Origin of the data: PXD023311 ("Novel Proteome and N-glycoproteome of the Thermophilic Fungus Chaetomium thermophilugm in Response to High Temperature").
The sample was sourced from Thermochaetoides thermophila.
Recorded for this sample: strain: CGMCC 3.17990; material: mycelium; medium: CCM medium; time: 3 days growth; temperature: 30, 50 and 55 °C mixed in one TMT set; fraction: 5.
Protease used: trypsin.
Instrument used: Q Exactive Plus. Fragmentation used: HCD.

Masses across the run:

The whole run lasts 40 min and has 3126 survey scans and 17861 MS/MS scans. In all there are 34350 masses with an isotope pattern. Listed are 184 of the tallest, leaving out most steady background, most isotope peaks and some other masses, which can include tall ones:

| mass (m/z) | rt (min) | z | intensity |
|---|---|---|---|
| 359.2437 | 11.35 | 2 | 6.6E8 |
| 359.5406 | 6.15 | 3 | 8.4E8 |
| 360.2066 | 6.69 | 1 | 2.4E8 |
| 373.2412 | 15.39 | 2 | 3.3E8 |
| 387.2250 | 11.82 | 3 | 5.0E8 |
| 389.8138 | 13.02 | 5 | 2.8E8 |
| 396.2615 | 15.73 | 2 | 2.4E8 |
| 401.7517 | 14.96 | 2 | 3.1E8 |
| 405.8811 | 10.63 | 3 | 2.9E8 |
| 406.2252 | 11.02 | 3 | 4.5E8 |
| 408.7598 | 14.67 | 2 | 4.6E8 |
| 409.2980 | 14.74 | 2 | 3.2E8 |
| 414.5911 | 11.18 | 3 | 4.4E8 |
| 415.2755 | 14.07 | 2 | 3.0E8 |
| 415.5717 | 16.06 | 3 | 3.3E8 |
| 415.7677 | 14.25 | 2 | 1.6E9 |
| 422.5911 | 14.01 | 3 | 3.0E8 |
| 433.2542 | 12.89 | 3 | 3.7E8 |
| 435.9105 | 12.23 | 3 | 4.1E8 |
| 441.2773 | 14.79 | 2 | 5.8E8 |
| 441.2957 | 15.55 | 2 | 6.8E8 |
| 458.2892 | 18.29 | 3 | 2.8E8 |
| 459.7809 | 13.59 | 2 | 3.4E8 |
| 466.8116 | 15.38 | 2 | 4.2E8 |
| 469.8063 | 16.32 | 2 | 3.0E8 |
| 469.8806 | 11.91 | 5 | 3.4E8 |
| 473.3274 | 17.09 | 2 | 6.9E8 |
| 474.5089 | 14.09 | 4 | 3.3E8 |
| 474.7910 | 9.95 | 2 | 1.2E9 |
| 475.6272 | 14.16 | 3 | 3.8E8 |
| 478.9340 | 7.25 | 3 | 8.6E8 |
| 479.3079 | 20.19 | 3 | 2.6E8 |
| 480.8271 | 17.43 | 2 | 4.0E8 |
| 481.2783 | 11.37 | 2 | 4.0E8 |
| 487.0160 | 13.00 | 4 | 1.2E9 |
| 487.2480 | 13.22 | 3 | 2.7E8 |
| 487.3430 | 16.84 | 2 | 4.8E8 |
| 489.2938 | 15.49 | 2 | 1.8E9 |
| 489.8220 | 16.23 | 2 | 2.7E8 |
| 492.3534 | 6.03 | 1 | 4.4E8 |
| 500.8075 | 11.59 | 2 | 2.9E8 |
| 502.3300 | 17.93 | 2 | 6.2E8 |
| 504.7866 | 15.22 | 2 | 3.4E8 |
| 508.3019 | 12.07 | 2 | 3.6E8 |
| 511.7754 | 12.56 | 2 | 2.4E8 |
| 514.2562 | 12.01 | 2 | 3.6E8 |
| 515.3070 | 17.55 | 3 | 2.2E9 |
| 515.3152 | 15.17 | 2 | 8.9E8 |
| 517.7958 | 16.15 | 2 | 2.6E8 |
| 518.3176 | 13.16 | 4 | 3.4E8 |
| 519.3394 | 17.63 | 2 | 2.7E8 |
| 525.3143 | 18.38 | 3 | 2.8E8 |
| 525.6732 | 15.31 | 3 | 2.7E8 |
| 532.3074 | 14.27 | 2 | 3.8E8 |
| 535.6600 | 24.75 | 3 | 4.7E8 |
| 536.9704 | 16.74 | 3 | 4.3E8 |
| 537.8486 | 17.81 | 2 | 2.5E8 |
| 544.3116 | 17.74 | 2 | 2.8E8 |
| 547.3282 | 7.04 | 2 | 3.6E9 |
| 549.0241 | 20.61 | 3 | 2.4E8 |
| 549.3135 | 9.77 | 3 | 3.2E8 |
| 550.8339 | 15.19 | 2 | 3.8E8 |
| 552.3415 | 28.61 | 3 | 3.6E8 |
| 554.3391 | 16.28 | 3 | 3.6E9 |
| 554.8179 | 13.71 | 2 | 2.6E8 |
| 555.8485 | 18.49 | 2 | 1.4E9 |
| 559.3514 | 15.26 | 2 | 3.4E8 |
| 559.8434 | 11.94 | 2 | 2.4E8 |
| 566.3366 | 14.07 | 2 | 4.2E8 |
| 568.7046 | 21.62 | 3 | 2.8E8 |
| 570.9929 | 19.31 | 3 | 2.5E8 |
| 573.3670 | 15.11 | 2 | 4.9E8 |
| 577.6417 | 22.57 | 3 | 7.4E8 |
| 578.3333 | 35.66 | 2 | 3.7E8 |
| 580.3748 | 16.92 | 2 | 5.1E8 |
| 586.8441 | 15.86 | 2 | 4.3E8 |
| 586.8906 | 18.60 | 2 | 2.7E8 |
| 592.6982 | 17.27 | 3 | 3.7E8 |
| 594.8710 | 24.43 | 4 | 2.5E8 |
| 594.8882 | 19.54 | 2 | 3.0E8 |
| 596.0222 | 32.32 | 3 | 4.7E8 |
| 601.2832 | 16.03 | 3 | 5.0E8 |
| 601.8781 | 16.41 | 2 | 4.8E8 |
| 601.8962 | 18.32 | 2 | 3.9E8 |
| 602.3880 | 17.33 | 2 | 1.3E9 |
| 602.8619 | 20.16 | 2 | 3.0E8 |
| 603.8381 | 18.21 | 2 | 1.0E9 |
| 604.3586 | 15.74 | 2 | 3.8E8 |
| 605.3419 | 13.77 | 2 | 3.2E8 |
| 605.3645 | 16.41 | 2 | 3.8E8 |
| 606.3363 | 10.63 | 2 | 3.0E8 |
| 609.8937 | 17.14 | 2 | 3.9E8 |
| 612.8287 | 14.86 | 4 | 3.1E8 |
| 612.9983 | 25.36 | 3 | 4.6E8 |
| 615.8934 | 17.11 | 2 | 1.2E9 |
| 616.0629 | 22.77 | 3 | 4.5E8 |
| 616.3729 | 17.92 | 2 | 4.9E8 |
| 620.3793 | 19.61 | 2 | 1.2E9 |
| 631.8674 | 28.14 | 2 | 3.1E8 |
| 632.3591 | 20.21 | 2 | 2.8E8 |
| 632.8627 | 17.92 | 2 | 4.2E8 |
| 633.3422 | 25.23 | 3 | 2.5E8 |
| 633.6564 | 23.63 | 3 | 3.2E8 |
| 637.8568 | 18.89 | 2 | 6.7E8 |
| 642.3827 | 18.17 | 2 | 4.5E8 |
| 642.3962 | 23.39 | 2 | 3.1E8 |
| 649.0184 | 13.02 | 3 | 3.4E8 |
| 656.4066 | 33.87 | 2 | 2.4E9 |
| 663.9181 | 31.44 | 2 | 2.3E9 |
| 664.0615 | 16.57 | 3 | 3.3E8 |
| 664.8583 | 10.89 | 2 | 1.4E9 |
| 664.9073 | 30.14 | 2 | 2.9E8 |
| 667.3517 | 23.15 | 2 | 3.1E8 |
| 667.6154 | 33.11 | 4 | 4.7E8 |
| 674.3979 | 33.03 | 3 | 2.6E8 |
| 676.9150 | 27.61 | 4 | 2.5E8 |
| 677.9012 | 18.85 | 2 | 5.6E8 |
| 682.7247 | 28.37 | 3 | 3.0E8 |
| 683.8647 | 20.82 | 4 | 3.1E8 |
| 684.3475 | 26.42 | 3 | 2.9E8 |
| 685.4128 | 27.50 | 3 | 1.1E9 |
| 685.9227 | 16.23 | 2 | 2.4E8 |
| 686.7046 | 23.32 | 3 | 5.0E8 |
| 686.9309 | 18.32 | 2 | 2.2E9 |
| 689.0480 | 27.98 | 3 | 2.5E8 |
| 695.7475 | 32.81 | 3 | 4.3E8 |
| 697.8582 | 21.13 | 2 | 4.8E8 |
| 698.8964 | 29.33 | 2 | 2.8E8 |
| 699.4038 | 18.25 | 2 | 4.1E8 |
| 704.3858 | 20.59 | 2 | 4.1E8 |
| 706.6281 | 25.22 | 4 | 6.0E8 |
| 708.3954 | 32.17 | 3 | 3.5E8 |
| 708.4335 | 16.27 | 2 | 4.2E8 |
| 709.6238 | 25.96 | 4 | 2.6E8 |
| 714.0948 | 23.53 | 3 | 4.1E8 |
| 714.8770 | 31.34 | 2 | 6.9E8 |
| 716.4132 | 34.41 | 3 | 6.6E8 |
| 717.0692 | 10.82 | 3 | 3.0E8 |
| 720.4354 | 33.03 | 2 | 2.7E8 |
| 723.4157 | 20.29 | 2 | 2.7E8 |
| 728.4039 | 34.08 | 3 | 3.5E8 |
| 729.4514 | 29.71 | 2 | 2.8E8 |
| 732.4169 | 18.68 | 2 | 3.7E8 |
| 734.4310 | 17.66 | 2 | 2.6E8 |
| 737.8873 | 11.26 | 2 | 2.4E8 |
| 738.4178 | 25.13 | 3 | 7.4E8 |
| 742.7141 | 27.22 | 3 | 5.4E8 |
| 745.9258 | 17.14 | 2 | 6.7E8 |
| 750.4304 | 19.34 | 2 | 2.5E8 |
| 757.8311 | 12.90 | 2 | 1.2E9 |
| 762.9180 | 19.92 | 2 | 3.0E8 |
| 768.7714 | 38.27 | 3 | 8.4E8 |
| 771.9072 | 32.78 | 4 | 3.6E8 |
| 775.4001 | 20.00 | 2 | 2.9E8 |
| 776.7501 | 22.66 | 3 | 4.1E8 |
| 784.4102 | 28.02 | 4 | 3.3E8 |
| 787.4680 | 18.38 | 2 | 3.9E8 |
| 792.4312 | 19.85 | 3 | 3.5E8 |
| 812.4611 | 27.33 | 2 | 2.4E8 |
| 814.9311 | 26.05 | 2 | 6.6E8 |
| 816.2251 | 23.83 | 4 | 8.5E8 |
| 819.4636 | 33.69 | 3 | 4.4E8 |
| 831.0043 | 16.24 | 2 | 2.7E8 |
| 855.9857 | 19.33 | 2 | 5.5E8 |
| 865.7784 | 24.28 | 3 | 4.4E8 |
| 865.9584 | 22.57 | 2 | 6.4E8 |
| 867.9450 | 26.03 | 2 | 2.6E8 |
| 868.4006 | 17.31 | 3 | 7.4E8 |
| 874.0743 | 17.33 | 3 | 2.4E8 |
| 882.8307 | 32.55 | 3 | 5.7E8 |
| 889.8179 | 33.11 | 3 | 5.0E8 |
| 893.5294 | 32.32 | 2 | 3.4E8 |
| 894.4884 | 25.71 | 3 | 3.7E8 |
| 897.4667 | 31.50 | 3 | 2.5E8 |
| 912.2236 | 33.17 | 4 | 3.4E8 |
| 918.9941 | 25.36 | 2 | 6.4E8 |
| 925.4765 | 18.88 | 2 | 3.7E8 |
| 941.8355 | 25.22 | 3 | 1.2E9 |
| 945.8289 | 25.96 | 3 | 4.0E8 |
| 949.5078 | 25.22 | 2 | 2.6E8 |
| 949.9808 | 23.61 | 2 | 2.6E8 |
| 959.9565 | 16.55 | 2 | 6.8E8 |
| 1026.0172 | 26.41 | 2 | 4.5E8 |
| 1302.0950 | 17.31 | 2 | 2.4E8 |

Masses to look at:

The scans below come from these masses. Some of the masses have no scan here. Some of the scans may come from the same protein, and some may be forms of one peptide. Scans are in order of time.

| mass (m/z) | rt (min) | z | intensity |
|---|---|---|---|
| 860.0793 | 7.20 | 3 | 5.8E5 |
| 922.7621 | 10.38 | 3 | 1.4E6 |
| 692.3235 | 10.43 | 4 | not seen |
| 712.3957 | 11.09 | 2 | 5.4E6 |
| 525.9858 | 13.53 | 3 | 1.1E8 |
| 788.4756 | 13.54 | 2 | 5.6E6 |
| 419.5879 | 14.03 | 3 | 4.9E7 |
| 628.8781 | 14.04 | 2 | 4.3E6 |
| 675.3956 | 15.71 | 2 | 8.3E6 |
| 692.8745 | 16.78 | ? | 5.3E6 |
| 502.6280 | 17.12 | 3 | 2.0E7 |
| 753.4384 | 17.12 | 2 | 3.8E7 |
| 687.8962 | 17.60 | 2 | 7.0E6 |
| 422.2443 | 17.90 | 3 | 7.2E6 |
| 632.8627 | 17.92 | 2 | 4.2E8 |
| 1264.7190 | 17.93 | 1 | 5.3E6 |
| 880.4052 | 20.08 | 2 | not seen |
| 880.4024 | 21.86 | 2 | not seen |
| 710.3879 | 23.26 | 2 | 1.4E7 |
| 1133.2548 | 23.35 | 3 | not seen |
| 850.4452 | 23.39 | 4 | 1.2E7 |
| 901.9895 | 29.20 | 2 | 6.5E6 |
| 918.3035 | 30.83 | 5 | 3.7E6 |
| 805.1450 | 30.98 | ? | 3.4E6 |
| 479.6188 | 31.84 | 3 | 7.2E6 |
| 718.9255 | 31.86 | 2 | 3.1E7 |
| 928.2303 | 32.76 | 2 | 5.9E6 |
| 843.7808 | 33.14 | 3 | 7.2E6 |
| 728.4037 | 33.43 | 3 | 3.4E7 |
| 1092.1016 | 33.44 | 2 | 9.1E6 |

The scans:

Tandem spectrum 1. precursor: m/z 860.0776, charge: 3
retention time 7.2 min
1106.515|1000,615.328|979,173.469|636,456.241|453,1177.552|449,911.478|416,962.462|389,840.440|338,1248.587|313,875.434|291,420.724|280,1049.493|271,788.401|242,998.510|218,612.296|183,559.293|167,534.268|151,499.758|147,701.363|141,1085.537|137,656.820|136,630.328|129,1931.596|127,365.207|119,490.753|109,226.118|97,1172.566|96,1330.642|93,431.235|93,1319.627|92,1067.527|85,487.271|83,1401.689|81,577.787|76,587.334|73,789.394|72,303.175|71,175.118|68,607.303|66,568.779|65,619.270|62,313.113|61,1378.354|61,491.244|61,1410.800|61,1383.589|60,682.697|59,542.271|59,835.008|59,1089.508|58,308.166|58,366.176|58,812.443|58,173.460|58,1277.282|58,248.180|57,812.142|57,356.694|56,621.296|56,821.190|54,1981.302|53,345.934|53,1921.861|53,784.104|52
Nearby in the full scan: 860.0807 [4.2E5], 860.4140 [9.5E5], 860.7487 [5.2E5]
Top hit: [TMT6plex]-Q[Deamidated]QQPQASSSSAAAGSSSSAAQQQR, 75% or [TMT6plex]-QQ[Deamidated]QPQASSSSAAAGSSSSAAQQQR, 25%
From: Class E vacuolar protein-sorting machinery protein HSE1 (CTHT_0042300, G0SAH4, Chaetomium thermophilum)
What each peak is (top candidate):
ion	m/z
y1	175.118
int QP	226.118
y2	303.175
y3	431.235
b2	487.271
y4-NH3	542.271
y4	559.293
a3	587.334
b3	615.328
y5	630.328
y6	701.363
y7	788.401
a5	812.443
b5	840.440
y8	875.434
b6	911.478
y9	962.462
b7	998.510
y10	1049.493
b8-H2O	1067.527
b8	1085.537
y11	1106.515
b9	1172.566
y12	1177.552
y13	1248.587
y14	1319.627
b11	1330.642
b12	1401.689

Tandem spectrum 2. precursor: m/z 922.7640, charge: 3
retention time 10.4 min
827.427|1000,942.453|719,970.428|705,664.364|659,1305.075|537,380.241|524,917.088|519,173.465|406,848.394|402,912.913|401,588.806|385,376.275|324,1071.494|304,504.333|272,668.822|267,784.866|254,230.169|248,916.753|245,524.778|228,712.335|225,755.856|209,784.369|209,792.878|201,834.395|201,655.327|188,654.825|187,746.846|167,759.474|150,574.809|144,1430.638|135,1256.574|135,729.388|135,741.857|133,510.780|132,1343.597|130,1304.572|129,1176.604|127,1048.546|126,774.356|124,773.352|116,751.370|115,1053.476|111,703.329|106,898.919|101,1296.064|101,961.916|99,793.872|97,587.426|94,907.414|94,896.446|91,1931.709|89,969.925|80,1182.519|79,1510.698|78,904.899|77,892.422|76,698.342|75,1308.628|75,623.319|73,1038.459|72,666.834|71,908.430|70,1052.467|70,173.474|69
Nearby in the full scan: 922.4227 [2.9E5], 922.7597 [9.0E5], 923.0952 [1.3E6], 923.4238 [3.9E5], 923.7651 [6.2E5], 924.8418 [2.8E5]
Top hit: [TMT6plex]-K[TMT6plex]GDC[Carbamidomethyl]EQC[Carbamidomethyl]SSGQEN[Deamidated]YC[Carbamidomethyl]QK[TMT6plex], 99%
From: alcohol dehydrogenase (NADP(+)) (CTHT_0000590, G0RYU3, Chaetomium thermophilum)
What each peak is:
ion	m/z
intact tag	230.169
y1	376.275
b3^2	380.241
y2	504.333
b5^2	524.778
b1	587.426
b6^2	588.806
y3	664.364
b7^2	668.822
b8-H2O^2	703.329
b8^2	712.335
b9-H2O^2	746.846
b9^2	755.856
b3	759.474
b10^2	784.369
b10^2 13C	784.866
y4	827.427
b11^2	848.394
b12^2	912.913
precursor-H2O^3	916.753
precursor-NH3^3	917.088
y5	942.453
b13-NH3^2	961.916
b13^2	970.428
b5	1048.546
y6-H2O	1053.476
y6	1071.494
b6	1176.604
y7-NH3	1182.519
y8	1256.574
y9	1343.597
y10	1430.638
b9	1510.698

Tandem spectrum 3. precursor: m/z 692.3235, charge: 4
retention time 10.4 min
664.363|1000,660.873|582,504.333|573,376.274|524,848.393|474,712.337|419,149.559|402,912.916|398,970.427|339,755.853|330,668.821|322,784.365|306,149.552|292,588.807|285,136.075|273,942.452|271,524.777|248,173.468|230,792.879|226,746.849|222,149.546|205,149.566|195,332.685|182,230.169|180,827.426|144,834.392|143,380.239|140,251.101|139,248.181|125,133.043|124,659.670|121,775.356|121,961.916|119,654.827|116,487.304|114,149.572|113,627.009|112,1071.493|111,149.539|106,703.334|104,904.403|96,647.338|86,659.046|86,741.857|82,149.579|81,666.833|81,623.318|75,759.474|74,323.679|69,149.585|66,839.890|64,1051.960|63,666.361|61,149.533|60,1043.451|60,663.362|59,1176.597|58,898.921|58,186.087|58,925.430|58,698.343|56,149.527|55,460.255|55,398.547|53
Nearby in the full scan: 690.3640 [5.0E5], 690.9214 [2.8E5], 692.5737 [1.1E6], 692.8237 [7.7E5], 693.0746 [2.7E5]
The same neutral mass as scan 2, in a different charge state and at about the same time. The peaks in common include that scan's b12^2, b13^2, y1, y2, y3, y4, y5 and y6.
Top hit: [TMT6plex]-K[TMT6plex]GDC[Carbamidomethyl]EQC[Carbamidomethyl]SSGQEN[Deamidated]YC[Carbamidomethyl]QK[TMT6plex], 99%
From: alcohol dehydrogenase (NADP(+)) (CTHT_0000590, G0RYU3, Chaetomium thermophilum)
What each peak is:
ion	m/z
C(cam) immonium	133.043
Y immonium	136.075
int GQ	186.087
intact tag	230.169
y3^2	332.685
y1	376.274
b3^2	380.239
b4^2	460.255
y2-NH3	487.304
y2	504.333
b5^2	524.777
b6^2	588.807
y3-NH3	647.338
y3	664.363
b7^2	668.821
b8-H2O^2	703.334
b8^2	712.337
b9-H2O^2	746.849
b9^2	755.853
b3	759.474
b10-H2O^2	775.356
b10^2	784.365
y4	827.426
b11^2	848.393
b12-NH3^2	904.403
b12^2	912.916
y5-NH3	925.430
y5	942.452
b13-NH3^2	961.916
b13^2	970.427
b14-NH3^2	1043.451
b14^2	1051.960
y6	1071.493
b6	1176.597

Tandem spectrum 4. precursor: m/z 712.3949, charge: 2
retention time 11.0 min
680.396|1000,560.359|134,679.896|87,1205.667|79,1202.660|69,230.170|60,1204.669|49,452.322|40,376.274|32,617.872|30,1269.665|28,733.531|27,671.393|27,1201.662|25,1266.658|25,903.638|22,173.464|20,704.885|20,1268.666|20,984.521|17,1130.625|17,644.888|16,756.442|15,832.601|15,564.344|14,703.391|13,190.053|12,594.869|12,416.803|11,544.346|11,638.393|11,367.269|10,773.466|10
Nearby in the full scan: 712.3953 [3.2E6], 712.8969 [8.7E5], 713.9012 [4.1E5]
Top hit: [Acetyl]-M[Oxidation]DSEAVK[TMT6plex]K[TMT6plex], 99%
From: Mitochondrial import inner membrane translocase subunit (CTHT_0023740, G0S516, Chaetomium thermophilum)
What each peak is:
ion	m/z
b1	190.053
intact tag	230.170
y1	376.274
y4^2	452.322
y6^2	560.359
y7^2	617.872
precursor-CH4SO^2	680.396
precursor-H2O^2	703.391
y2	733.531
y3	832.601
y4	903.638
b7-CH4SO	984.521

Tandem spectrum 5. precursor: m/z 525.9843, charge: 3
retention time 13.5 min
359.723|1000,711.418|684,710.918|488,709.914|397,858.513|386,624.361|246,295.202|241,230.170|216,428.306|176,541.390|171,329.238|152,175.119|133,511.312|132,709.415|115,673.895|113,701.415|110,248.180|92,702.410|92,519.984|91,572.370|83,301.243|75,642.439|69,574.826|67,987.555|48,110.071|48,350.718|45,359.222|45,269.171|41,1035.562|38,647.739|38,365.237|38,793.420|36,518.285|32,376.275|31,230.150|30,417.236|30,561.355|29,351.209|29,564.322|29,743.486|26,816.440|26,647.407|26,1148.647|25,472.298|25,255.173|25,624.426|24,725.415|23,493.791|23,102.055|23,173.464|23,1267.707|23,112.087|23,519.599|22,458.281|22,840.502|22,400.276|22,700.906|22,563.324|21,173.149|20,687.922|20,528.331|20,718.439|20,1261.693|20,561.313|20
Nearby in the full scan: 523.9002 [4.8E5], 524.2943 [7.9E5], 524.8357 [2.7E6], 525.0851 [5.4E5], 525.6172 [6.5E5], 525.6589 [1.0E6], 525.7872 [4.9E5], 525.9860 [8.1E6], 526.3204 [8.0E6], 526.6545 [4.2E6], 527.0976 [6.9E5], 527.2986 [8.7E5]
Top hit: [TMT6plex]-VVITTDEGK[TMT6plex]R, 99%
From: Acetyl-coenzyme A synthetase (CTHT_0004420, G0RZW2, Chaetomium thermophilum)
What each peak is:
ion	m/z
E immonium	102.055
R-NH3 immonium	112.087
y1	175.119
intact tag	230.170
y3^2	295.202
a1	301.243
b1	329.238
y4-H2O^2	350.718
y4-NH3^2	351.209
y4^2	359.723
y5^2	417.236
b2	428.306
y7^2	518.285
precursor-H2O^3	519.984
b3	541.390
y3-NH3	572.370
y8^2	574.826
y9^2	624.361
b4-H2O	624.426
b4	642.439
b9^2	701.415
y4	718.439
b5	743.486
y5-NH3	816.440
b6-H2O	840.502
b6	858.513
b7	987.555
y7	1035.562
y8	1148.647

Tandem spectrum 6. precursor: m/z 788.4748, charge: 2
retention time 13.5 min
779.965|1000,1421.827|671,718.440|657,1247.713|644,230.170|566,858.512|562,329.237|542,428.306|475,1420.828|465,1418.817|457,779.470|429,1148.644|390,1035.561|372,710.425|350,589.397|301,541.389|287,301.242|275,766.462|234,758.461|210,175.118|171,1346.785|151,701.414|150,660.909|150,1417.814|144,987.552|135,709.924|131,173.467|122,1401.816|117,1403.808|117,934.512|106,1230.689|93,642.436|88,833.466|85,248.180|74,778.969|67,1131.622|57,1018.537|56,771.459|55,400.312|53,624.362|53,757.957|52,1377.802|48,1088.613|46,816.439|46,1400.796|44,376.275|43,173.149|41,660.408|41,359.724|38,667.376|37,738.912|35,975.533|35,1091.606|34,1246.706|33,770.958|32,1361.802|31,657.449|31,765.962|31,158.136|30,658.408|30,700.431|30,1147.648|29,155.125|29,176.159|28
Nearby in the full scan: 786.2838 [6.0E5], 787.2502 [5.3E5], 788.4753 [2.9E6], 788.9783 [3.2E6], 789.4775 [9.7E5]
The same neutral mass as scan 5, in a different charge state and at about the same time. The peaks in common include that scan's b6, b7, b9^2, y1, y4, y7, y8 and y9^2.
Top hit: [TMT6plex]-VVITTDEGK[TMT6plex]R, 99%
From: Acetyl-coenzyme A synthetase (CTHT_0004420, G0RZW2, Chaetomium thermophilum)
What each peak is:
ion	m/z
y1	175.118
intact tag	230.170
a1	301.242
b1	329.237
a2	400.312
b2	428.306
b3	541.389
y3	589.397
y9^2	624.362
b4	642.436
y4-H2O	700.431
b9^2	701.414
y4	718.440
precursor-H2O^2	779.470
precursor-NH3^2	779.965
y5-NH3	816.439
y5	833.466
b6	858.512
y6	934.512
b7	987.552
y7-NH3	1018.537
y7	1035.561
y8-NH3	1131.622
y8	1148.644
y9-NH3	1230.689
y9	1247.713

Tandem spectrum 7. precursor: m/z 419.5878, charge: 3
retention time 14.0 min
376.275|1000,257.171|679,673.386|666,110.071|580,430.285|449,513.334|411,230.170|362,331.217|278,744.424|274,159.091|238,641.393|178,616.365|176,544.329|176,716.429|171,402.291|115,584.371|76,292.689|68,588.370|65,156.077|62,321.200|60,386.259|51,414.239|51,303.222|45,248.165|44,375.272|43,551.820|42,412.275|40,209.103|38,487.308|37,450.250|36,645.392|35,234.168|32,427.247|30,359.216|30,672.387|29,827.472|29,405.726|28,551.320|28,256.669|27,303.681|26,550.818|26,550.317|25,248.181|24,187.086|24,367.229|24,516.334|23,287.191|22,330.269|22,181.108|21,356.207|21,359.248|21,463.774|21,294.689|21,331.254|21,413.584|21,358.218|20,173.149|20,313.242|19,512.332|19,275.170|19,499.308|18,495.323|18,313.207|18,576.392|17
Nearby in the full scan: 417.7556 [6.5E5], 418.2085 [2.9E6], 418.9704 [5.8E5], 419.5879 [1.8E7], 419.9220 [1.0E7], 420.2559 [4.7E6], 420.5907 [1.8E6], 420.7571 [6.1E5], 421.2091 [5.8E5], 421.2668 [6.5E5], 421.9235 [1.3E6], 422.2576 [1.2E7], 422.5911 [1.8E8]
Top hit: [TMT6plex]-TVWGAHK[TMT6plex], 99%
From: Acetyl-coenzyme A synthetase (CTHT_0004420, G0RZW2, Chaetomium thermophilum)
What each peak is:
ion	m/z
H immonium	110.071
W immonium	159.091
int AH-CO	181.108
int AH	209.103
intact tag	230.170
y2^2	257.171
y3^2	292.689
a1	303.222
y4^2	321.200
b1	331.217
y1-NH3	359.248
y1	376.275
a2	402.291
y5-NH3^2	405.726
b2-H2O	412.275
precursor-H2O^3	413.584
y5^2	414.239
b2	430.285
y6^2	463.774
y2-H2O	495.323
y2	513.334
y3	584.371
a3	588.370
b3	616.365
y4	641.393
a4	645.392
b4	673.386
a5	716.429
b5	744.424
y5	827.472

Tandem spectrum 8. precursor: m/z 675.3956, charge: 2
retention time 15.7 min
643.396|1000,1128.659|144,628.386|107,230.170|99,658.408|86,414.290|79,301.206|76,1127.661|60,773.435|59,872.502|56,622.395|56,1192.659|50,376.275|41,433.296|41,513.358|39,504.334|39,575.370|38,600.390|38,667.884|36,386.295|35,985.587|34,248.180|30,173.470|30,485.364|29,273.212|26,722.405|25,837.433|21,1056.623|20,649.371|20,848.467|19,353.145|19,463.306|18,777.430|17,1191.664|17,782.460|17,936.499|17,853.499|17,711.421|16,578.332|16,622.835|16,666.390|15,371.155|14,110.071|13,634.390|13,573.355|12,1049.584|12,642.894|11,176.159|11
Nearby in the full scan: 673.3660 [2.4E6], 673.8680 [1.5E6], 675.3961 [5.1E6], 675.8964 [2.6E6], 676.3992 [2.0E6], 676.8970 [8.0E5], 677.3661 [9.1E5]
Top hit: [TMT6plex]-AIVDM[Oxidation]AAGK[TMT6plex], 99%
From: alcohol dehydrogenase (NADP(+)) (CTHT_0000590, G0RYU3, Chaetomium thermophilum)
What each peak is:
ion	m/z
intact tag	230.170
a1	273.212
b1	301.206
y1	376.275
a2	386.295
b2	414.290
y2	433.296
a3	485.364
y3	504.334
b3	513.358
y4	575.370
a4	600.390
b4	628.386
precursor-CH4SO^2	643.396
y5-CH4SO	658.408
precursor-H2O^2	666.390
b5-CH4SO	711.421
y5	722.405
y6-CH4SO	773.435
b6-CH4SO	782.460
y6	837.433
b7-CH4SO	853.499
y7-CH4SO	872.502
y7	936.499
y8-CH4SO	985.587
y8	1049.584

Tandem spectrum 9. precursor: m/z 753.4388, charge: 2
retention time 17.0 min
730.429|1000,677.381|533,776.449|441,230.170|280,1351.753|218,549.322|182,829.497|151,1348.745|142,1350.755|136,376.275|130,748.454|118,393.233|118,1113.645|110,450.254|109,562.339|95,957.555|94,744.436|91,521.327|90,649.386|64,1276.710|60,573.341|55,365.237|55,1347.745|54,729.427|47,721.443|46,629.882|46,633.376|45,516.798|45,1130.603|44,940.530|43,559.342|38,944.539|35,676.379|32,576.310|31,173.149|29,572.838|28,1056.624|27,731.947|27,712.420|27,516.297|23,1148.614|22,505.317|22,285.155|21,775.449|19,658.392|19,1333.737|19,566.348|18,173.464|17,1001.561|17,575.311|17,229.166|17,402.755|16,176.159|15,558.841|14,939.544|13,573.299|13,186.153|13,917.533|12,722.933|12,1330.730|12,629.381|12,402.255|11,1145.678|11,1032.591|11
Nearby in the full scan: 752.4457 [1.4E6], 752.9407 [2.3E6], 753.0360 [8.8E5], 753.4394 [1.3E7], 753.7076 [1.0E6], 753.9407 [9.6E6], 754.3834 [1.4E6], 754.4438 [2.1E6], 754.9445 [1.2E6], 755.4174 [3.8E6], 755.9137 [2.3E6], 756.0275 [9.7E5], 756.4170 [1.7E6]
Top hit: [TMT6plex]-YGVQVPAGEK[TMT6plex], 99%
From: Translocon-associated protein subunit alpha (CTHT_0065860, G0SGC8, Chaetomium thermophilum)
What each peak is:
ion	m/z
intact tag	230.170
int GVQ	285.155
a1	365.237
y1	376.275
b1	393.233
b2	450.254
y2	505.317
a3	521.327
b3	549.322
y3	562.339
y4	633.376
a4	649.386
b4	677.381
y5-H2O	712.420
y5	730.429
precursor-H2O^2	744.436
a5	748.454
b5	776.449
y6	829.497
y7-H2O	939.544
y7-NH3	940.530
b7	944.539
y7	957.555
b8	1001.561
y8	1056.624
y9	1113.645
b9	1130.603

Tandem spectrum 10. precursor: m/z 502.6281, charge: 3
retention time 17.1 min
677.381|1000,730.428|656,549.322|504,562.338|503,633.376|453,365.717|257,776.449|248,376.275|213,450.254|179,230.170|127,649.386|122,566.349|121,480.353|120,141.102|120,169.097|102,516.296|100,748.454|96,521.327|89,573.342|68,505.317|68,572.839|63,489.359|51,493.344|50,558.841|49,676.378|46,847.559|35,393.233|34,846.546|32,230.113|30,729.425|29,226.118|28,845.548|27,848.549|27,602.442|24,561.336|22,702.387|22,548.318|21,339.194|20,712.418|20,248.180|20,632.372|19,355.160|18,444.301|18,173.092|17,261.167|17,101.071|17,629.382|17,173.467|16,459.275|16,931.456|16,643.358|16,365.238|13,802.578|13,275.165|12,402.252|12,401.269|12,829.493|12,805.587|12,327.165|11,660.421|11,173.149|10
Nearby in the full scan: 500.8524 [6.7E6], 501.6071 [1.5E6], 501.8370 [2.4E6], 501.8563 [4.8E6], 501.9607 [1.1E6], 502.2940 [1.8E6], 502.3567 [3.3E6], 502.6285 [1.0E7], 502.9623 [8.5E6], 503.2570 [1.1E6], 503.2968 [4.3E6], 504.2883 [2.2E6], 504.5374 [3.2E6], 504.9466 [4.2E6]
The same neutral mass as scan 9, in a different charge state and at about the same time. The peaks in common include that scan's b4, b5, y1, y2, y3, y4, y5 and y6.
Top hit: [TMT6plex]-YGVQVPAGEK[TMT6plex], 99%
From: Translocon-associated protein subunit alpha (CTHT_0065860, G0SGC8, Chaetomium thermophilum)
What each peak is:
ion	m/z
Q immonium	101.071
int PA-CO	141.102
int PA	169.097
int PAG	226.118
intact tag	230.170
int PAGE	355.160
a1	365.238
y5^2	365.717
y1	376.275
b1	393.233
b2	450.254
y2	505.317
a3	521.327
y9-H2O^2	548.318
b3	549.322
y3	562.338
y4	633.376
a4	649.386
b4	677.381
y5-H2O	712.418
y5	730.428
a5	748.454
b5	776.449
y6	829.493

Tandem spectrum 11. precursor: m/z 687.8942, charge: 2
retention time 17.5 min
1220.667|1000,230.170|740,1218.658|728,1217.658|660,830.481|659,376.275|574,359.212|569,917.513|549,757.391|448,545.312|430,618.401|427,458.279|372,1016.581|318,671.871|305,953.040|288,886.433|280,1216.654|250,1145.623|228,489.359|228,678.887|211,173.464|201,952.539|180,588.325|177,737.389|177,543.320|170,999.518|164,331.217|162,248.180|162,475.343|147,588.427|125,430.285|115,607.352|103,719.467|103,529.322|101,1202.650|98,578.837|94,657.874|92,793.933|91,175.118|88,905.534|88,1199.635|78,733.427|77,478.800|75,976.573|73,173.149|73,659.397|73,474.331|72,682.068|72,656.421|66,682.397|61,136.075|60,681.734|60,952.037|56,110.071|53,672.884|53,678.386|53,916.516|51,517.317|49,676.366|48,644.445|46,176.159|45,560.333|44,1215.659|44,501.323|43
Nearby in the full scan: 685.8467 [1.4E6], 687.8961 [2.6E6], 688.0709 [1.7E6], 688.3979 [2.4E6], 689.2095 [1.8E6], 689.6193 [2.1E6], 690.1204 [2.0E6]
Top hit: [TMT6plex]-EVSPDELK[TMT6plex], 99%
From: Translocon-associated protein subunit alpha (CTHT_0065860, G0SGC8, Chaetomium thermophilum)
What each peak is:
ion	m/z
intact tag	230.170
a1	331.217
b1	359.212
y1	376.275
a2	430.285
b2	458.279
y2	489.359
a3	517.317
b3	545.312
y3	618.401
precursor-H2O^2	678.887
y4	733.427
b5	757.391
y5	830.481
b6	886.433
y6	917.513
b7	999.518
y7	1016.581

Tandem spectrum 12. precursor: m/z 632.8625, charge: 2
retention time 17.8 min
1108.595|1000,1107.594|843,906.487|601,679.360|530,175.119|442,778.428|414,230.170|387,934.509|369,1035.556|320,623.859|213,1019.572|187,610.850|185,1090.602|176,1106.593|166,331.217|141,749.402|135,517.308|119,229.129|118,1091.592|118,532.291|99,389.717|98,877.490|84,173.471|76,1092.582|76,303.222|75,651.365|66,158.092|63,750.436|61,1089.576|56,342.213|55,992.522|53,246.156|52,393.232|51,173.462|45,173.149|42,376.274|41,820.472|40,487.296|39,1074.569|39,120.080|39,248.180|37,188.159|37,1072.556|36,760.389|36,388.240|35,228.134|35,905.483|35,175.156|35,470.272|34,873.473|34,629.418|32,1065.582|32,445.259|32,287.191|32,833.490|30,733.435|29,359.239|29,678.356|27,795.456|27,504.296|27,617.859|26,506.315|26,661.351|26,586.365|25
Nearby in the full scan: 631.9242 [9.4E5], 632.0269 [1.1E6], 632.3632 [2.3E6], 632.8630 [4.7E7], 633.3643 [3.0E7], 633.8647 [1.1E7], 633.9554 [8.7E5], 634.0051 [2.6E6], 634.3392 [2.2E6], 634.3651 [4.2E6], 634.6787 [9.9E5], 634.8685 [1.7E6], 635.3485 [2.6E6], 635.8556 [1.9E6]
Top hit: [TMT6plex]-TGGSFVQIAR, 99%
From: Trehalase (CTHT_0056580, G0SCB0, Chaetomium thermophilum)
What each peak is:
ion	m/z
F immonium	120.080
y1-NH3	158.092
y1	175.119
int VQ	228.134
y2-NH3	229.129
intact tag	230.170
y2	246.156
a1	303.222
b1	331.217
y3-NH3	342.213
y3	359.239
b2	388.240
b3	445.259
y4-NH3	470.272
y4	487.296
a4	504.296
b4	532.291
y5	586.365
precursor-H2O^2	623.859
a5	651.365
b5-H2O	661.351
b5	679.360
y6	733.435
a6	750.436
b6	778.428
y7	820.472
y8	877.490
b7	906.487
y9	934.509
b8	1019.572
b9	1090.602
Another precursor seems to contribute: [TMT6plex]-YIQDVSGVR, 2+, precursor 633.35. Ions: b2 506.315, y5 517.308, b4 749.402, y7 760.389, y8 873.473, b7 992.522, b8 1091.592

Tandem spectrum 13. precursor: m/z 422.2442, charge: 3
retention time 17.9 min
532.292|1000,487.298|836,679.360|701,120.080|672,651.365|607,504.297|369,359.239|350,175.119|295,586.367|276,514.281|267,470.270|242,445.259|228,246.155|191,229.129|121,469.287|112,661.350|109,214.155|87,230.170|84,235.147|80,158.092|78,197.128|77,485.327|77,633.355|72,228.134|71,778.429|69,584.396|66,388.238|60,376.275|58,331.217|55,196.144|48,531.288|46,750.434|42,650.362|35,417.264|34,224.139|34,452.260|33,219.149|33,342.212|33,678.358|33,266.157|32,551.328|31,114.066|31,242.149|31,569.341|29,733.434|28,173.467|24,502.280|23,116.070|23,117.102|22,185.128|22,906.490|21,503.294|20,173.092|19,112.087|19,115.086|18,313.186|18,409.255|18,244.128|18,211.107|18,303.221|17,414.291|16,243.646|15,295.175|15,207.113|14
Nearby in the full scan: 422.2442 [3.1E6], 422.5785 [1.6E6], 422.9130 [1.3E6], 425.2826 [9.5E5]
The same neutral mass as scan 12, in a different charge state and at about the same time. Recurring here: scan 12's b6, b7, y1, y2, y3, y4, y5 and y6.
Top hit: [TMT6plex]-TGGSFVQIAR, 99%
From: Trehalase (CTHT_0056580, G0SCB0, Chaetomium thermophilum)
What each peak is:
ion	m/z
R-NH3 immonium	112.087
F immonium	120.080
y1-NH3	158.092
y1	175.119
int IA	185.128
int QI-CO	214.155
int VQ	228.134
y2-NH3	229.129
intact tag	230.170
int QI	242.149
y2	246.155
a1	303.221
int QIA	313.186
b1	331.217
y3-NH3	342.212
y3	359.239
b2	388.238
a3	417.264
b3	445.259
y4-H2O	469.287
y4-NH3	470.270
y4	487.298
a4	504.297
b4-H2O	514.281
b4	532.292
y5-NH3	569.341
y5	586.367
a5	651.365
b5-H2O	661.350
b5	679.360
y6	733.434
a6	750.434
b6	778.429
b7	906.490

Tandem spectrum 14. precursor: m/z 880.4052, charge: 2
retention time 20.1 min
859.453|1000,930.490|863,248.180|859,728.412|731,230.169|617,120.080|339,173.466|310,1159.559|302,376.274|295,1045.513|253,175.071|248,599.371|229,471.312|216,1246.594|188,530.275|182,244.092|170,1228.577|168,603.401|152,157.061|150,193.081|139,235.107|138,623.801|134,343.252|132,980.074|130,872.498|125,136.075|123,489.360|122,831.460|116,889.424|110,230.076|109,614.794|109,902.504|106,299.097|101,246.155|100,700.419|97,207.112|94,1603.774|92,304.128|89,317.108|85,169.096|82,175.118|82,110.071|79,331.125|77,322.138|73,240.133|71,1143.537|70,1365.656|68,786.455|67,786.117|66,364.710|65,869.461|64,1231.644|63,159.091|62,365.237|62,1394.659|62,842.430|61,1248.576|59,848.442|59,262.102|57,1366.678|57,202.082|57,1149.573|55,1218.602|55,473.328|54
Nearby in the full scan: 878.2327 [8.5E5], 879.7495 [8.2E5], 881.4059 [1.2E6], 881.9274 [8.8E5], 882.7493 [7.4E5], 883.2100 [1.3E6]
Top hit: [TMT6plex]-IQQEMAN[Deamidated]NSFSSSS, 95%
From: Mitochondrial import inner membrane translocase subunit (CTHT_0023740, G0S516, Chaetomium thermophilum)
What each peak is:
ion	m/z
F immonium	120.080
y2-H2O	175.071
y2	193.081
int NS	202.082
int SF-CO	207.112
int N[Deamidated]N	230.076
intact tag	230.169
int SF	235.107
y3-H2O	262.102
int N[Deamidated]NS-H2O	299.097
int SFS-H2O	304.128
int N[Deamidated]NS	317.108
int SFS	322.138
b1	343.252
b2	471.312
b3	599.371
a4	700.419
b4	728.412
a5	831.460
b5-NH3	842.430
b5	859.453
b6	930.490
b7	1045.513
b8	1159.559
a9	1218.602
b9-H2O	1228.577
b9	1246.594

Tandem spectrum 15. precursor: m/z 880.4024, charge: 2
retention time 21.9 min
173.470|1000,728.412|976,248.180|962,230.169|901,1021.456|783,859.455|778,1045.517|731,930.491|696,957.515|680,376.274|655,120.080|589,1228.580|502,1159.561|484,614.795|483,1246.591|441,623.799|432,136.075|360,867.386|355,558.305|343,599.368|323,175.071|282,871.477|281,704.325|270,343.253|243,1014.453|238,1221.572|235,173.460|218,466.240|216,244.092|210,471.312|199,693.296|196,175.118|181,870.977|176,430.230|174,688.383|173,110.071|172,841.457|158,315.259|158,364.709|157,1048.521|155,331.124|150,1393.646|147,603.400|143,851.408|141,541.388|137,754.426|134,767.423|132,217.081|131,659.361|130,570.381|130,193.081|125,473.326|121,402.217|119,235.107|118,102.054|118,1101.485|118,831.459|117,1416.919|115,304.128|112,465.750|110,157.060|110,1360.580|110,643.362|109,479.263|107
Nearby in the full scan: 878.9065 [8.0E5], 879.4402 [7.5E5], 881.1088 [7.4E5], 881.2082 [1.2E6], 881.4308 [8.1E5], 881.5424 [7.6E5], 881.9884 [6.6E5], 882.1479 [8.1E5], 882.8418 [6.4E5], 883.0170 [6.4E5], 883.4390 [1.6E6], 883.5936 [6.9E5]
The same precursor as scan 14, but 2 min later. Shared peaks include scan 14's b3, b4, b5, b6, b7, b8, b9 and y2.
Top hit: [TMT6plex]-IQQEMAN[Deamidated]NSFSSSS, 98%
From: Mitochondrial import inner membrane translocase subunit (CTHT_0023740, G0S516, Chaetomium thermophilum)
What each peak is:
ion	m/z
E immonium	102.054
F immonium	120.080
y2-H2O	175.071
y2	193.081
intact tag	230.169
a1	315.259
b1	343.253
b2	471.312
b3	599.368
b4	728.412
a5	831.459
b5	859.455
b6	930.491
b7	1045.517
b8	1159.561
b9-H2O	1228.580
b9	1246.591

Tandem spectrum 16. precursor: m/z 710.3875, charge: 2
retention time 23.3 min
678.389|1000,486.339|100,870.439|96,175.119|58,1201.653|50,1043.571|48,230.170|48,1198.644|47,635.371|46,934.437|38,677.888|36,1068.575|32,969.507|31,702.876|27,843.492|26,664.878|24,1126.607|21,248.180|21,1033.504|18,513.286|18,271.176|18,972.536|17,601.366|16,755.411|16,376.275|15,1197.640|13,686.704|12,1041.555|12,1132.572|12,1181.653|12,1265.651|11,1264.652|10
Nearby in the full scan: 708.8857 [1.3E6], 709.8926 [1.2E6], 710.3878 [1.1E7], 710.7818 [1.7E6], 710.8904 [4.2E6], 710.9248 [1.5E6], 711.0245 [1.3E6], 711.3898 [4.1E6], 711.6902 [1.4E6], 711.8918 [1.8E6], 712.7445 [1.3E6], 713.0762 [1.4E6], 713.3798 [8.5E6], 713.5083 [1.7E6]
Top hit: [TMT6plex]-M[Oxidation]AEIEDVVLR, 99%
From: Signal peptidase subunit 3 (CTHT_0028510, G0S7R1, Chaetomium thermophilum)
What each peak is:
ion	m/z
y1	175.119
intact tag	230.170
y2-NH3	271.176
y4	486.339
y9-H2O^2	513.286
y5	601.366
precursor-CH4SO^2	678.389
b5-CH4SO	755.411
y7	843.492
b6-CH4SO	870.439
b6	934.437
b7-CH4SO	969.507
y8	972.536
b7	1033.504
y9	1043.571
b8-CH4SO	1068.575
b8	1132.572
b9-CH4SO	1181.653

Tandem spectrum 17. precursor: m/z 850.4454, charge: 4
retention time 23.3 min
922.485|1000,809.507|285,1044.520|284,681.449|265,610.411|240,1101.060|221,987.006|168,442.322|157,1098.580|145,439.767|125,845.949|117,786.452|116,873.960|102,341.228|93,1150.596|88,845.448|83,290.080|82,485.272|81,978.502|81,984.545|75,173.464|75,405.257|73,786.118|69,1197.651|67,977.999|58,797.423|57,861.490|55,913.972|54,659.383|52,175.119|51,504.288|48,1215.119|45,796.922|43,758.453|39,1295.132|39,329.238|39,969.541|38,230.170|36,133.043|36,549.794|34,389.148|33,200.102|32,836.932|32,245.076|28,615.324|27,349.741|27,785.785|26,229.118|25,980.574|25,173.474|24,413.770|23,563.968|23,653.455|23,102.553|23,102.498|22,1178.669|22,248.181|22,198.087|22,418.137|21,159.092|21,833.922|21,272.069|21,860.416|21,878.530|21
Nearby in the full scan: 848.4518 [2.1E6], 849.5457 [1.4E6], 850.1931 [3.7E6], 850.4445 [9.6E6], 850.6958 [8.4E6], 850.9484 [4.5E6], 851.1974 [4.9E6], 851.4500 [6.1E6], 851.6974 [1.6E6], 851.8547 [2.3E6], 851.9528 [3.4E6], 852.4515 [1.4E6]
Top hit: [TMT6plex]-VLPAAQC[Carbamidomethyl]EVLDEPGPPPREEPEVSAVVQR isolated at M+1, 99%
From: RNA recognition motif-containing protein (CTHT_0055180, G0SBX9, Chaetomium thermophilum)
What each peak is:
ion	m/z
C(cam) immonium	133.043
y1	175.119
int AQ	200.102
int EV	229.118
intact tag	230.170
int DE	245.076
int C[Carbamidomethyl]E-H2O	272.069
int C[Carbamidomethyl]E	290.080
b1	329.238
int C[Carbamidomethyl]EV	389.148
int QC[Carbamidomethyl]E	418.137
b2	442.322
y15^3	563.968
b4	610.411
y17^3	615.324
a5	653.455
y6	659.383
b5	681.449
y7	758.453
y14^2	796.922
y14^2 13C	797.423
b6	809.507
y15-NH3^2	836.932
y15^2	845.448
y15^2 13C	845.949
y16^2	873.960
y17-NH3^2	913.972
y17^2	922.485
b7	969.541
y18-H2O^2	977.999
y18-NH3^2	978.502
y9	984.545
y18^2	987.006
y19^2	1044.520
b8	1098.580
y20^2	1101.060
y21^2	1150.596
b9	1197.651
y22^2	1215.119
y23^2	1295.132

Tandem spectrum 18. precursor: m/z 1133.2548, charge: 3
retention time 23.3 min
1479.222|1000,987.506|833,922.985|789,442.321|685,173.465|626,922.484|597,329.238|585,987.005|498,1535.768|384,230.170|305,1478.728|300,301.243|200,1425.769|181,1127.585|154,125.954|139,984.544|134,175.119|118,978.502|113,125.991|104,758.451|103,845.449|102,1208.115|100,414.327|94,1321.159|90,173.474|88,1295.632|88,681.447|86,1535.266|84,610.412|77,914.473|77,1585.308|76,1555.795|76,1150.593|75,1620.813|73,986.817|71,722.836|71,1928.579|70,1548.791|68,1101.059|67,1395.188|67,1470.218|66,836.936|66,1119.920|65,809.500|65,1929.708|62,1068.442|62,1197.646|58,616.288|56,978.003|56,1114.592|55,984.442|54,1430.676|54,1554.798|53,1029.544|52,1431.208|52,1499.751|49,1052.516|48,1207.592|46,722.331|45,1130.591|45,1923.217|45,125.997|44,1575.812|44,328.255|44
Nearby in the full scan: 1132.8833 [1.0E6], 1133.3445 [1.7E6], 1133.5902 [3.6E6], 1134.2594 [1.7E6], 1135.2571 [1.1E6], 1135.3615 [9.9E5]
Top hit: [TMT6plex]-VLPAAQC[Carbamidomethyl]EVLDEPGPPPREEPEVSAVVQR, 90%
From: RNA recognition motif-containing protein (CTHT_0055180, G0SBX9, Chaetomium thermophilum)
What each peak is:
ion	m/z
y1	175.119
intact tag	230.170
a1	301.243
b1	329.238
a2	414.327
b2	442.321
b4	610.412
b5	681.447
y7	758.451
b6	809.500
y15-NH3^2	836.936
y15^2	845.449
y17^2	922.484
y17^2 13C	922.985
y18-H2O^2	978.003
y18-H2O^2 13C	978.502
y9	984.544
y18^2	987.005
y18^2 13C	987.506
y20^2	1101.059
precursor-NH3^3	1127.585
y21^2	1150.593
b9	1197.646
b11	1425.769
y27-NH3^2	1470.218
y27^2	1478.728
y27^2 13C	1479.222
y28^2	1535.266
b12	1554.798
b12 13C	1555.795
y14-NH3	1575.812

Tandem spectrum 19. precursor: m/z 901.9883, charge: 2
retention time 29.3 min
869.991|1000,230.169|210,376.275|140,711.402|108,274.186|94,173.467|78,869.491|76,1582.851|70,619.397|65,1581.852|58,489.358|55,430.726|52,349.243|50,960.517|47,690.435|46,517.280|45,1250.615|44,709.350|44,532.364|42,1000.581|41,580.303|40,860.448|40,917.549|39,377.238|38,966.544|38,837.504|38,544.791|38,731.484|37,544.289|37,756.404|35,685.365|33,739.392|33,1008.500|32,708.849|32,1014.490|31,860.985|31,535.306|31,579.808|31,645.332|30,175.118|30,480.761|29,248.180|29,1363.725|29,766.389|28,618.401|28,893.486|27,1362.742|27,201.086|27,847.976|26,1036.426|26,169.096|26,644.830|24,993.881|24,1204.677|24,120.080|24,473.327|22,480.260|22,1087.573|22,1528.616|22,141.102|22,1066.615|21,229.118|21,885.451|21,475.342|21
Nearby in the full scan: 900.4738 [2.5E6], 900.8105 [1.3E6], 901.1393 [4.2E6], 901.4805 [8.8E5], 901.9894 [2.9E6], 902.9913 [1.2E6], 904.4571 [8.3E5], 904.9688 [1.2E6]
Top hit: [TMT6plex]-FGTGFM[Oxidation]GELELK[TMT6plex], 90%
From: Trehalase (CTHT_0056580, G0SCB0, Chaetomium thermophilum)
What each peak is:
ion	m/z
F immonium	120.080
intact tag	230.169
a1	349.243
y1	376.275
b1	377.238
y2	489.358
b3	535.306
y3	618.401
y10^2	685.365
a5	711.402
y4	731.484
b5	739.392
precursor-CH4SO^2	869.991
y6	917.549
y7-CH4SO	1000.581
b8-CH4SO	1008.500
y9-CH4SO	1204.677
b10-CH4SO	1250.615
y11-CH4SO	1362.742

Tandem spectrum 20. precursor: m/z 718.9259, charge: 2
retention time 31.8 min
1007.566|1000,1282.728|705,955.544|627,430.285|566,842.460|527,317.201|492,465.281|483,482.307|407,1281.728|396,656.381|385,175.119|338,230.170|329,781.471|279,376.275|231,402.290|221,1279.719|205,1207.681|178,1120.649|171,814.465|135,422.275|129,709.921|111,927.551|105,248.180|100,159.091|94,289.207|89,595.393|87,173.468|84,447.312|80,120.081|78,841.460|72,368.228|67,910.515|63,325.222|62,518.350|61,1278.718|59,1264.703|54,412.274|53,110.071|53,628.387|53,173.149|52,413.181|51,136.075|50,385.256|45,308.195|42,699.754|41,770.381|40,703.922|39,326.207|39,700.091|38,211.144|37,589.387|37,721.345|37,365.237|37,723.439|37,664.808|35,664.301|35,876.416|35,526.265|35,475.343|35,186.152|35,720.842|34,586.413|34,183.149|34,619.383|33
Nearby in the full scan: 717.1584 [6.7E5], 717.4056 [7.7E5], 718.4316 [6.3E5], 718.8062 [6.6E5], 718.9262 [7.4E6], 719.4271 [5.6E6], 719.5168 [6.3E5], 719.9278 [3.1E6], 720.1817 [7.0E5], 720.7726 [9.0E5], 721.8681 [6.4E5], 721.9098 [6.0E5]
Top hit: [TMT6plex]-SLPEWLPPLR, 99%
From: Uncharacterized protein (CTHT_0052720, G0SDR5, Chaetomium thermophilum)
What each peak is:
ion	m/z
W immonium	159.091
y1	175.119
int LP-CO	183.149
int LP	211.144
intact tag	230.170
a1	289.207
int LPP	308.195
b1	317.201
y3-NH3	368.228
y3	385.256
a2	402.290
b2-H2O	412.274
int PEW	413.181
b2	430.285
y4-NH3	465.281
y4	482.307
int LPEW	526.265
y5	595.393
a4	628.387
b4	656.381
precursor-H2O^2	709.921
y6	781.471
a5	814.465
b5	842.460
y7	910.515
a6	927.551
b6	955.544
y8	1007.566
y9	1120.649

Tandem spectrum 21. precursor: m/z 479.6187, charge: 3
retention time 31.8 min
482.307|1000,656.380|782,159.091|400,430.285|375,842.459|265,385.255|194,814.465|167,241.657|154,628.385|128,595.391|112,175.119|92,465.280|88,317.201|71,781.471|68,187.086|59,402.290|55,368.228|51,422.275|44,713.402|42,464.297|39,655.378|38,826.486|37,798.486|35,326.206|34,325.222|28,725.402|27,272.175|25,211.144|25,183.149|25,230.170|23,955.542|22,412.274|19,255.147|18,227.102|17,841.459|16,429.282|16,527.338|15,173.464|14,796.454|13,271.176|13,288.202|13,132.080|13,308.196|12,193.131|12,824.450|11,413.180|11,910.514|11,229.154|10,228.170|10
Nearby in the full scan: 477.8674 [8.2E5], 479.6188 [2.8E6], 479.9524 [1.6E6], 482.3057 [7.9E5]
The same neutral mass as scan 20, in a different charge state and at about the same time. Shared peaks include that scan's b5, b6, y1, y3, y4, y5, y6 and y7.
Top hit: [TMT6plex]-SLPEWLPPLR, 99%
From: Uncharacterized protein (CTHT_0052720, G0SDR5, Chaetomium thermophilum)
What each peak is:
ion	m/z
W immonium	159.091
y1	175.119
int LP-CO	183.149
y3^2	193.131
int LP	211.144
int PE	227.102
intact tag	230.170
y4^2	241.657
y2-NH3	271.176
y2	288.202
int LPP	308.196
b1	317.201
y3-NH3	368.228
y3	385.255
a2	402.290
b2-H2O	412.274
int PEW	413.180
b2	430.285
y4-H2O	464.297
y4-NH3	465.280
y4	482.307
b3	527.338
y5	595.391
a4	628.385
b4	656.380
y6	781.471
a5	814.465
b5-H2O	824.450
b5	842.459
y7	910.514
b6	955.542

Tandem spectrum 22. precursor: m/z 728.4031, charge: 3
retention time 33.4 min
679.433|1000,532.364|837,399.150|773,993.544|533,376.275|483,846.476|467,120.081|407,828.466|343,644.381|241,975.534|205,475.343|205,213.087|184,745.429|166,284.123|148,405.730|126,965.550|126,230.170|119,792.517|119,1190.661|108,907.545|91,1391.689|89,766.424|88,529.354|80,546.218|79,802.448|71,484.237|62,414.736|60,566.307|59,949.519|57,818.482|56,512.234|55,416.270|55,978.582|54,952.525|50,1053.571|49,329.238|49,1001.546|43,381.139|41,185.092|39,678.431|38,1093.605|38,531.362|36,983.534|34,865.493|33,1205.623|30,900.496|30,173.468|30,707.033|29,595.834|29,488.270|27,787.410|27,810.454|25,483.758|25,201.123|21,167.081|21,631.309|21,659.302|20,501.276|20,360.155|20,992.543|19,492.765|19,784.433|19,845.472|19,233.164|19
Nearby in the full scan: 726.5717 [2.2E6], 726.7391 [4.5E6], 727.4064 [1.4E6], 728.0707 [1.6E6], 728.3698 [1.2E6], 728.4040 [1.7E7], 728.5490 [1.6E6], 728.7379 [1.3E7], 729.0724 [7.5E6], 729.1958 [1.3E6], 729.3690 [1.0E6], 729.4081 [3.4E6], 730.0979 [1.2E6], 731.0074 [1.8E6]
Top hit: [TMT6plex]-VSIDTTFPDADIFGVK[TMT6plex], 99%
From: Translocon-associated protein subunit alpha (CTHT_0065860, G0SGC8, Chaetomium thermophilum)
What each peak is:
ion	m/z
F immonium	120.081
int PD-CO	185.092
int SI	201.123
int PD	213.087
intact tag	230.170
int PDA	284.123
b1	329.238
int FPD	360.155
y1	376.275
int PDAD	399.150
b2	416.270
y2	475.343
int PDADI	512.234
b3	529.354
y3	532.364
y9^2	595.834
b4	644.381
int PDADIF	659.302
y4	679.433
b5	745.429
y5	792.517
a6	818.482
b6-H2O	828.466
b6	846.476
y6	907.545
a7	965.550
b7-H2O	975.534
y7	978.582
b7	993.544
y8	1093.605
y9	1190.661
b9	1205.623
b11	1391.689

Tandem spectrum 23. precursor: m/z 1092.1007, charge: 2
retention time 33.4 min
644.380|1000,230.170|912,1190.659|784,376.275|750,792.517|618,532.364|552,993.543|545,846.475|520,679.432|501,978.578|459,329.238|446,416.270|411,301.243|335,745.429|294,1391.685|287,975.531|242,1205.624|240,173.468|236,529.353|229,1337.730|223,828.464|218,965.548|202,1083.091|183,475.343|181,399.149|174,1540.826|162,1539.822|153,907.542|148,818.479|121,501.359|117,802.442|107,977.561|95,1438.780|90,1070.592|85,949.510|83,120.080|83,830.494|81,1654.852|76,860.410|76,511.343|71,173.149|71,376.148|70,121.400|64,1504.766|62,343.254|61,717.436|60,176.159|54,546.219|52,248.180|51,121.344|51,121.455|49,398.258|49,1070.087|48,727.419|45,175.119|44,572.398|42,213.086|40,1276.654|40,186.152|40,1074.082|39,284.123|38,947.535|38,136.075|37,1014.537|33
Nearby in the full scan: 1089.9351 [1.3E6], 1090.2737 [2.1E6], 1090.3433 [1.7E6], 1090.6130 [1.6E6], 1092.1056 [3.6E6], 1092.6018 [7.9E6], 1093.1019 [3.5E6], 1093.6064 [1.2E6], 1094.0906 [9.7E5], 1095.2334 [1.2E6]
The same neutral mass as scan 22, in a different charge state and at about the same time. Shared peaks include scan 22's y1, y2, y3, y4, y5, y6, y7 and y9.
Top hit: [TMT6plex]-VSIDTTFPDADIFGVK[TMT6plex], 99%
From: Translocon-associated protein subunit alpha (CTHT_0065860, G0SGC8, Chaetomium thermophilum)
What each peak is:
ion	m/z
F immonium	120.080
int PD	213.086
intact tag	230.170
int PDA	284.123
a1	301.243
b1	329.238
y1	376.275
b2-H2O	398.258
int PDAD	399.149
b2	416.270
y2	475.343
a3	501.359
b3-H2O	511.343
b3	529.353
y3	532.364
b4	644.380
y4	679.432
a5	717.436
b5-H2O	727.419
b5	745.429
y5	792.517
a6	818.479
b6-H2O	828.464
b6	846.475
y6	907.542
a7	965.548
b7-H2O	975.531
y7	978.578
b7	993.543
precursor-H2O^2	1083.091
y9	1190.659
b9	1205.624
b10	1276.654
y10	1337.730
b11	1391.685
y11	1438.780
b12	1504.766
y12	1539.822
y12 13C	1540.826
y13	1654.852

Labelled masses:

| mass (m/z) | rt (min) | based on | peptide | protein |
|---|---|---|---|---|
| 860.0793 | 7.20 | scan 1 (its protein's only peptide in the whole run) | [TMT6plex]-Q[Deamidated]QQPQASSSSAAAGSSSSAAQQQR (site uncertain) | Class E vacuolar protein-sorting machinery protein HSE1 (G0SAH4) (rests on one peptide) |
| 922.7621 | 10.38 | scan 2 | [TMT6plex]-K[TMT6plex]GDC[Carbamidomethyl]EQC[Carbamidomethyl]SSGQEN[Deamidated]YC[Carbamidomethyl]QK[TMT6plex] | alcohol dehydrogenase (NADP(+)) (G0RYU3) |
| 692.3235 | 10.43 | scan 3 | [TMT6plex]-K[TMT6plex]GDC[Carbamidomethyl]EQC[Carbamidomethyl]SSGQEN[Deamidated]YC[Carbamidomethyl]QK[TMT6plex] | alcohol dehydrogenase (NADP(+)) (G0RYU3) |
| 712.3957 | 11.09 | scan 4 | [Acetyl]-M[Oxidation]DSEAVK[TMT6plex]K[TMT6plex] | Mitochondrial import inner membrane translocase subunit (G0S516) |
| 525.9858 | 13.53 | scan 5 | [TMT6plex]-VVITTDEGK[TMT6plex]R | Acetyl-coenzyme A synthetase (G0RZW2) |
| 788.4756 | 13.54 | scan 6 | [TMT6plex]-VVITTDEGK[TMT6plex]R | Acetyl-coenzyme A synthetase (G0RZW2) |
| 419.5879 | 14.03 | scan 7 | [TMT6plex]-TVWGAHK[TMT6plex] | Acetyl-coenzyme A synthetase (G0RZW2) |
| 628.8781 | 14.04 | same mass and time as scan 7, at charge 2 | [TMT6plex]-TVWGAHK[TMT6plex] | Acetyl-coenzyme A synthetase (G0RZW2) |
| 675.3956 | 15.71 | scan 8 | [TMT6plex]-AIVDM[Oxidation]AAGK[TMT6plex] | alcohol dehydrogenase (NADP(+)) (G0RYU3) |
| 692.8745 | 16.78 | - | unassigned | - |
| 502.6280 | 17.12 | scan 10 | [TMT6plex]-YGVQVPAGEK[TMT6plex] | Translocon-associated protein subunit alpha (G0SGC8) |
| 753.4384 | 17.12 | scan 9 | [TMT6plex]-YGVQVPAGEK[TMT6plex] | Translocon-associated protein subunit alpha (G0SGC8) |
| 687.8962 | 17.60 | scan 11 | [TMT6plex]-EVSPDELK[TMT6plex] | Translocon-associated protein subunit alpha (G0SGC8) |
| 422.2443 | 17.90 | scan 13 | [TMT6plex]-TGGSFVQIAR | Trehalase (G0SCB0) |
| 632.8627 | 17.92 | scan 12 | [TMT6plex]-TGGSFVQIAR | Trehalase (G0SCB0) |
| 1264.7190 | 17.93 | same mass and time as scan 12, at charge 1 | [TMT6plex]-TGGSFVQIAR | Trehalase (G0SCB0) |
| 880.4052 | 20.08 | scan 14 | [TMT6plex]-IQQEMAN[Deamidated]NSFSSSS | Mitochondrial import inner membrane translocase subunit (G0S516) |
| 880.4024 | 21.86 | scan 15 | [TMT6plex]-IQQEMAN[Deamidated]NSFSSSS | Mitochondrial import inner membrane translocase subunit (G0S516) |
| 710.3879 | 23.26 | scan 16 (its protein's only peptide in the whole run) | [TMT6plex]-M[Oxidation]AEIEDVVLR | Signal peptidase subunit 3 (G0S7R1) (rests on one peptide) |
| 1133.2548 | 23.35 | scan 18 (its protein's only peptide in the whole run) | [TMT6plex]-VLPAAQC[Carbamidomethyl]EVLDEPGPPPREEPEVSAVVQR | RNA recognition motif-containing protein (G0SBX9) (rests on one peptide) |
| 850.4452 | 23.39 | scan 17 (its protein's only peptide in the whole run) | [TMT6plex]-VLPAAQC[Carbamidomethyl]EVLDEPGPPPREEPEVSAVVQR isolated at M+1 | RNA recognition motif-containing protein (G0SBX9) (rests on one peptide) |
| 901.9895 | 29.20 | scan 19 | [TMT6plex]-FGTGFM[Oxidation]GELELK[TMT6plex] | Trehalase (G0SCB0) |
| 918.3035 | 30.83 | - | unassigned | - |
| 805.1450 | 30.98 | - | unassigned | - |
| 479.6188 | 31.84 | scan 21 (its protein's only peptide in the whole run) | [TMT6plex]-SLPEWLPPLR | Uncharacterized protein (G0SDR5) (rests on one peptide) |
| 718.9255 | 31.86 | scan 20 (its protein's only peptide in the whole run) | [TMT6plex]-SLPEWLPPLR | Uncharacterized protein (G0SDR5) (rests on one peptide) |
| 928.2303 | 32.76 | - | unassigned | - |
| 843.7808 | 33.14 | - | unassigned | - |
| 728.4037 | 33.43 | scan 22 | [TMT6plex]-VSIDTTFPDADIFGVK[TMT6plex] | Translocon-associated protein subunit alpha (G0SGC8) |
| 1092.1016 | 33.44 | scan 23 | [TMT6plex]-VSIDTTFPDADIFGVK[TMT6plex] | Translocon-associated protein subunit alpha (G0SGC8) |

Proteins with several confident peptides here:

- Scans 2, 3 and 8: 2 peptides of alcohol dehydrogenase (NADP(+)) (CTHT_0000590, G0RYU3, Chaetomium thermophilum). These scans cover residues 106-122 and 342-350 of its 367 residues.
- Scans 4, 14 and 15: 2 peptides of Mitochondrial import inner membrane translocase subunit (CTHT_0023740, G0S516, Chaetomium thermophilum). These scans cover residues 1-8 and 76-89 of its 89 residues.
- Scans 5, 6 and 7: 2 peptides of Acetyl-coenzyme A synthetase (CTHT_0004420, G0RZW2, Chaetomium thermophilum). These scans cover residues 565-574 and 859-865 of its 1034 residues.
- Scans 9, 10, 11, 22 and 23: 3 peptides of Translocon-associated protein subunit alpha (CTHT_0065860, G0SGC8, Chaetomium thermophilum). These scans cover residues 35-58 and 113-122 of its 278 residues.
- Scans 12, 13 and 19: 2 peptides of Trehalase (CTHT_0056580, G0SCB0, Chaetomium thermophilum). These scans cover residues 190-199 and 632-643 of its 709 residues.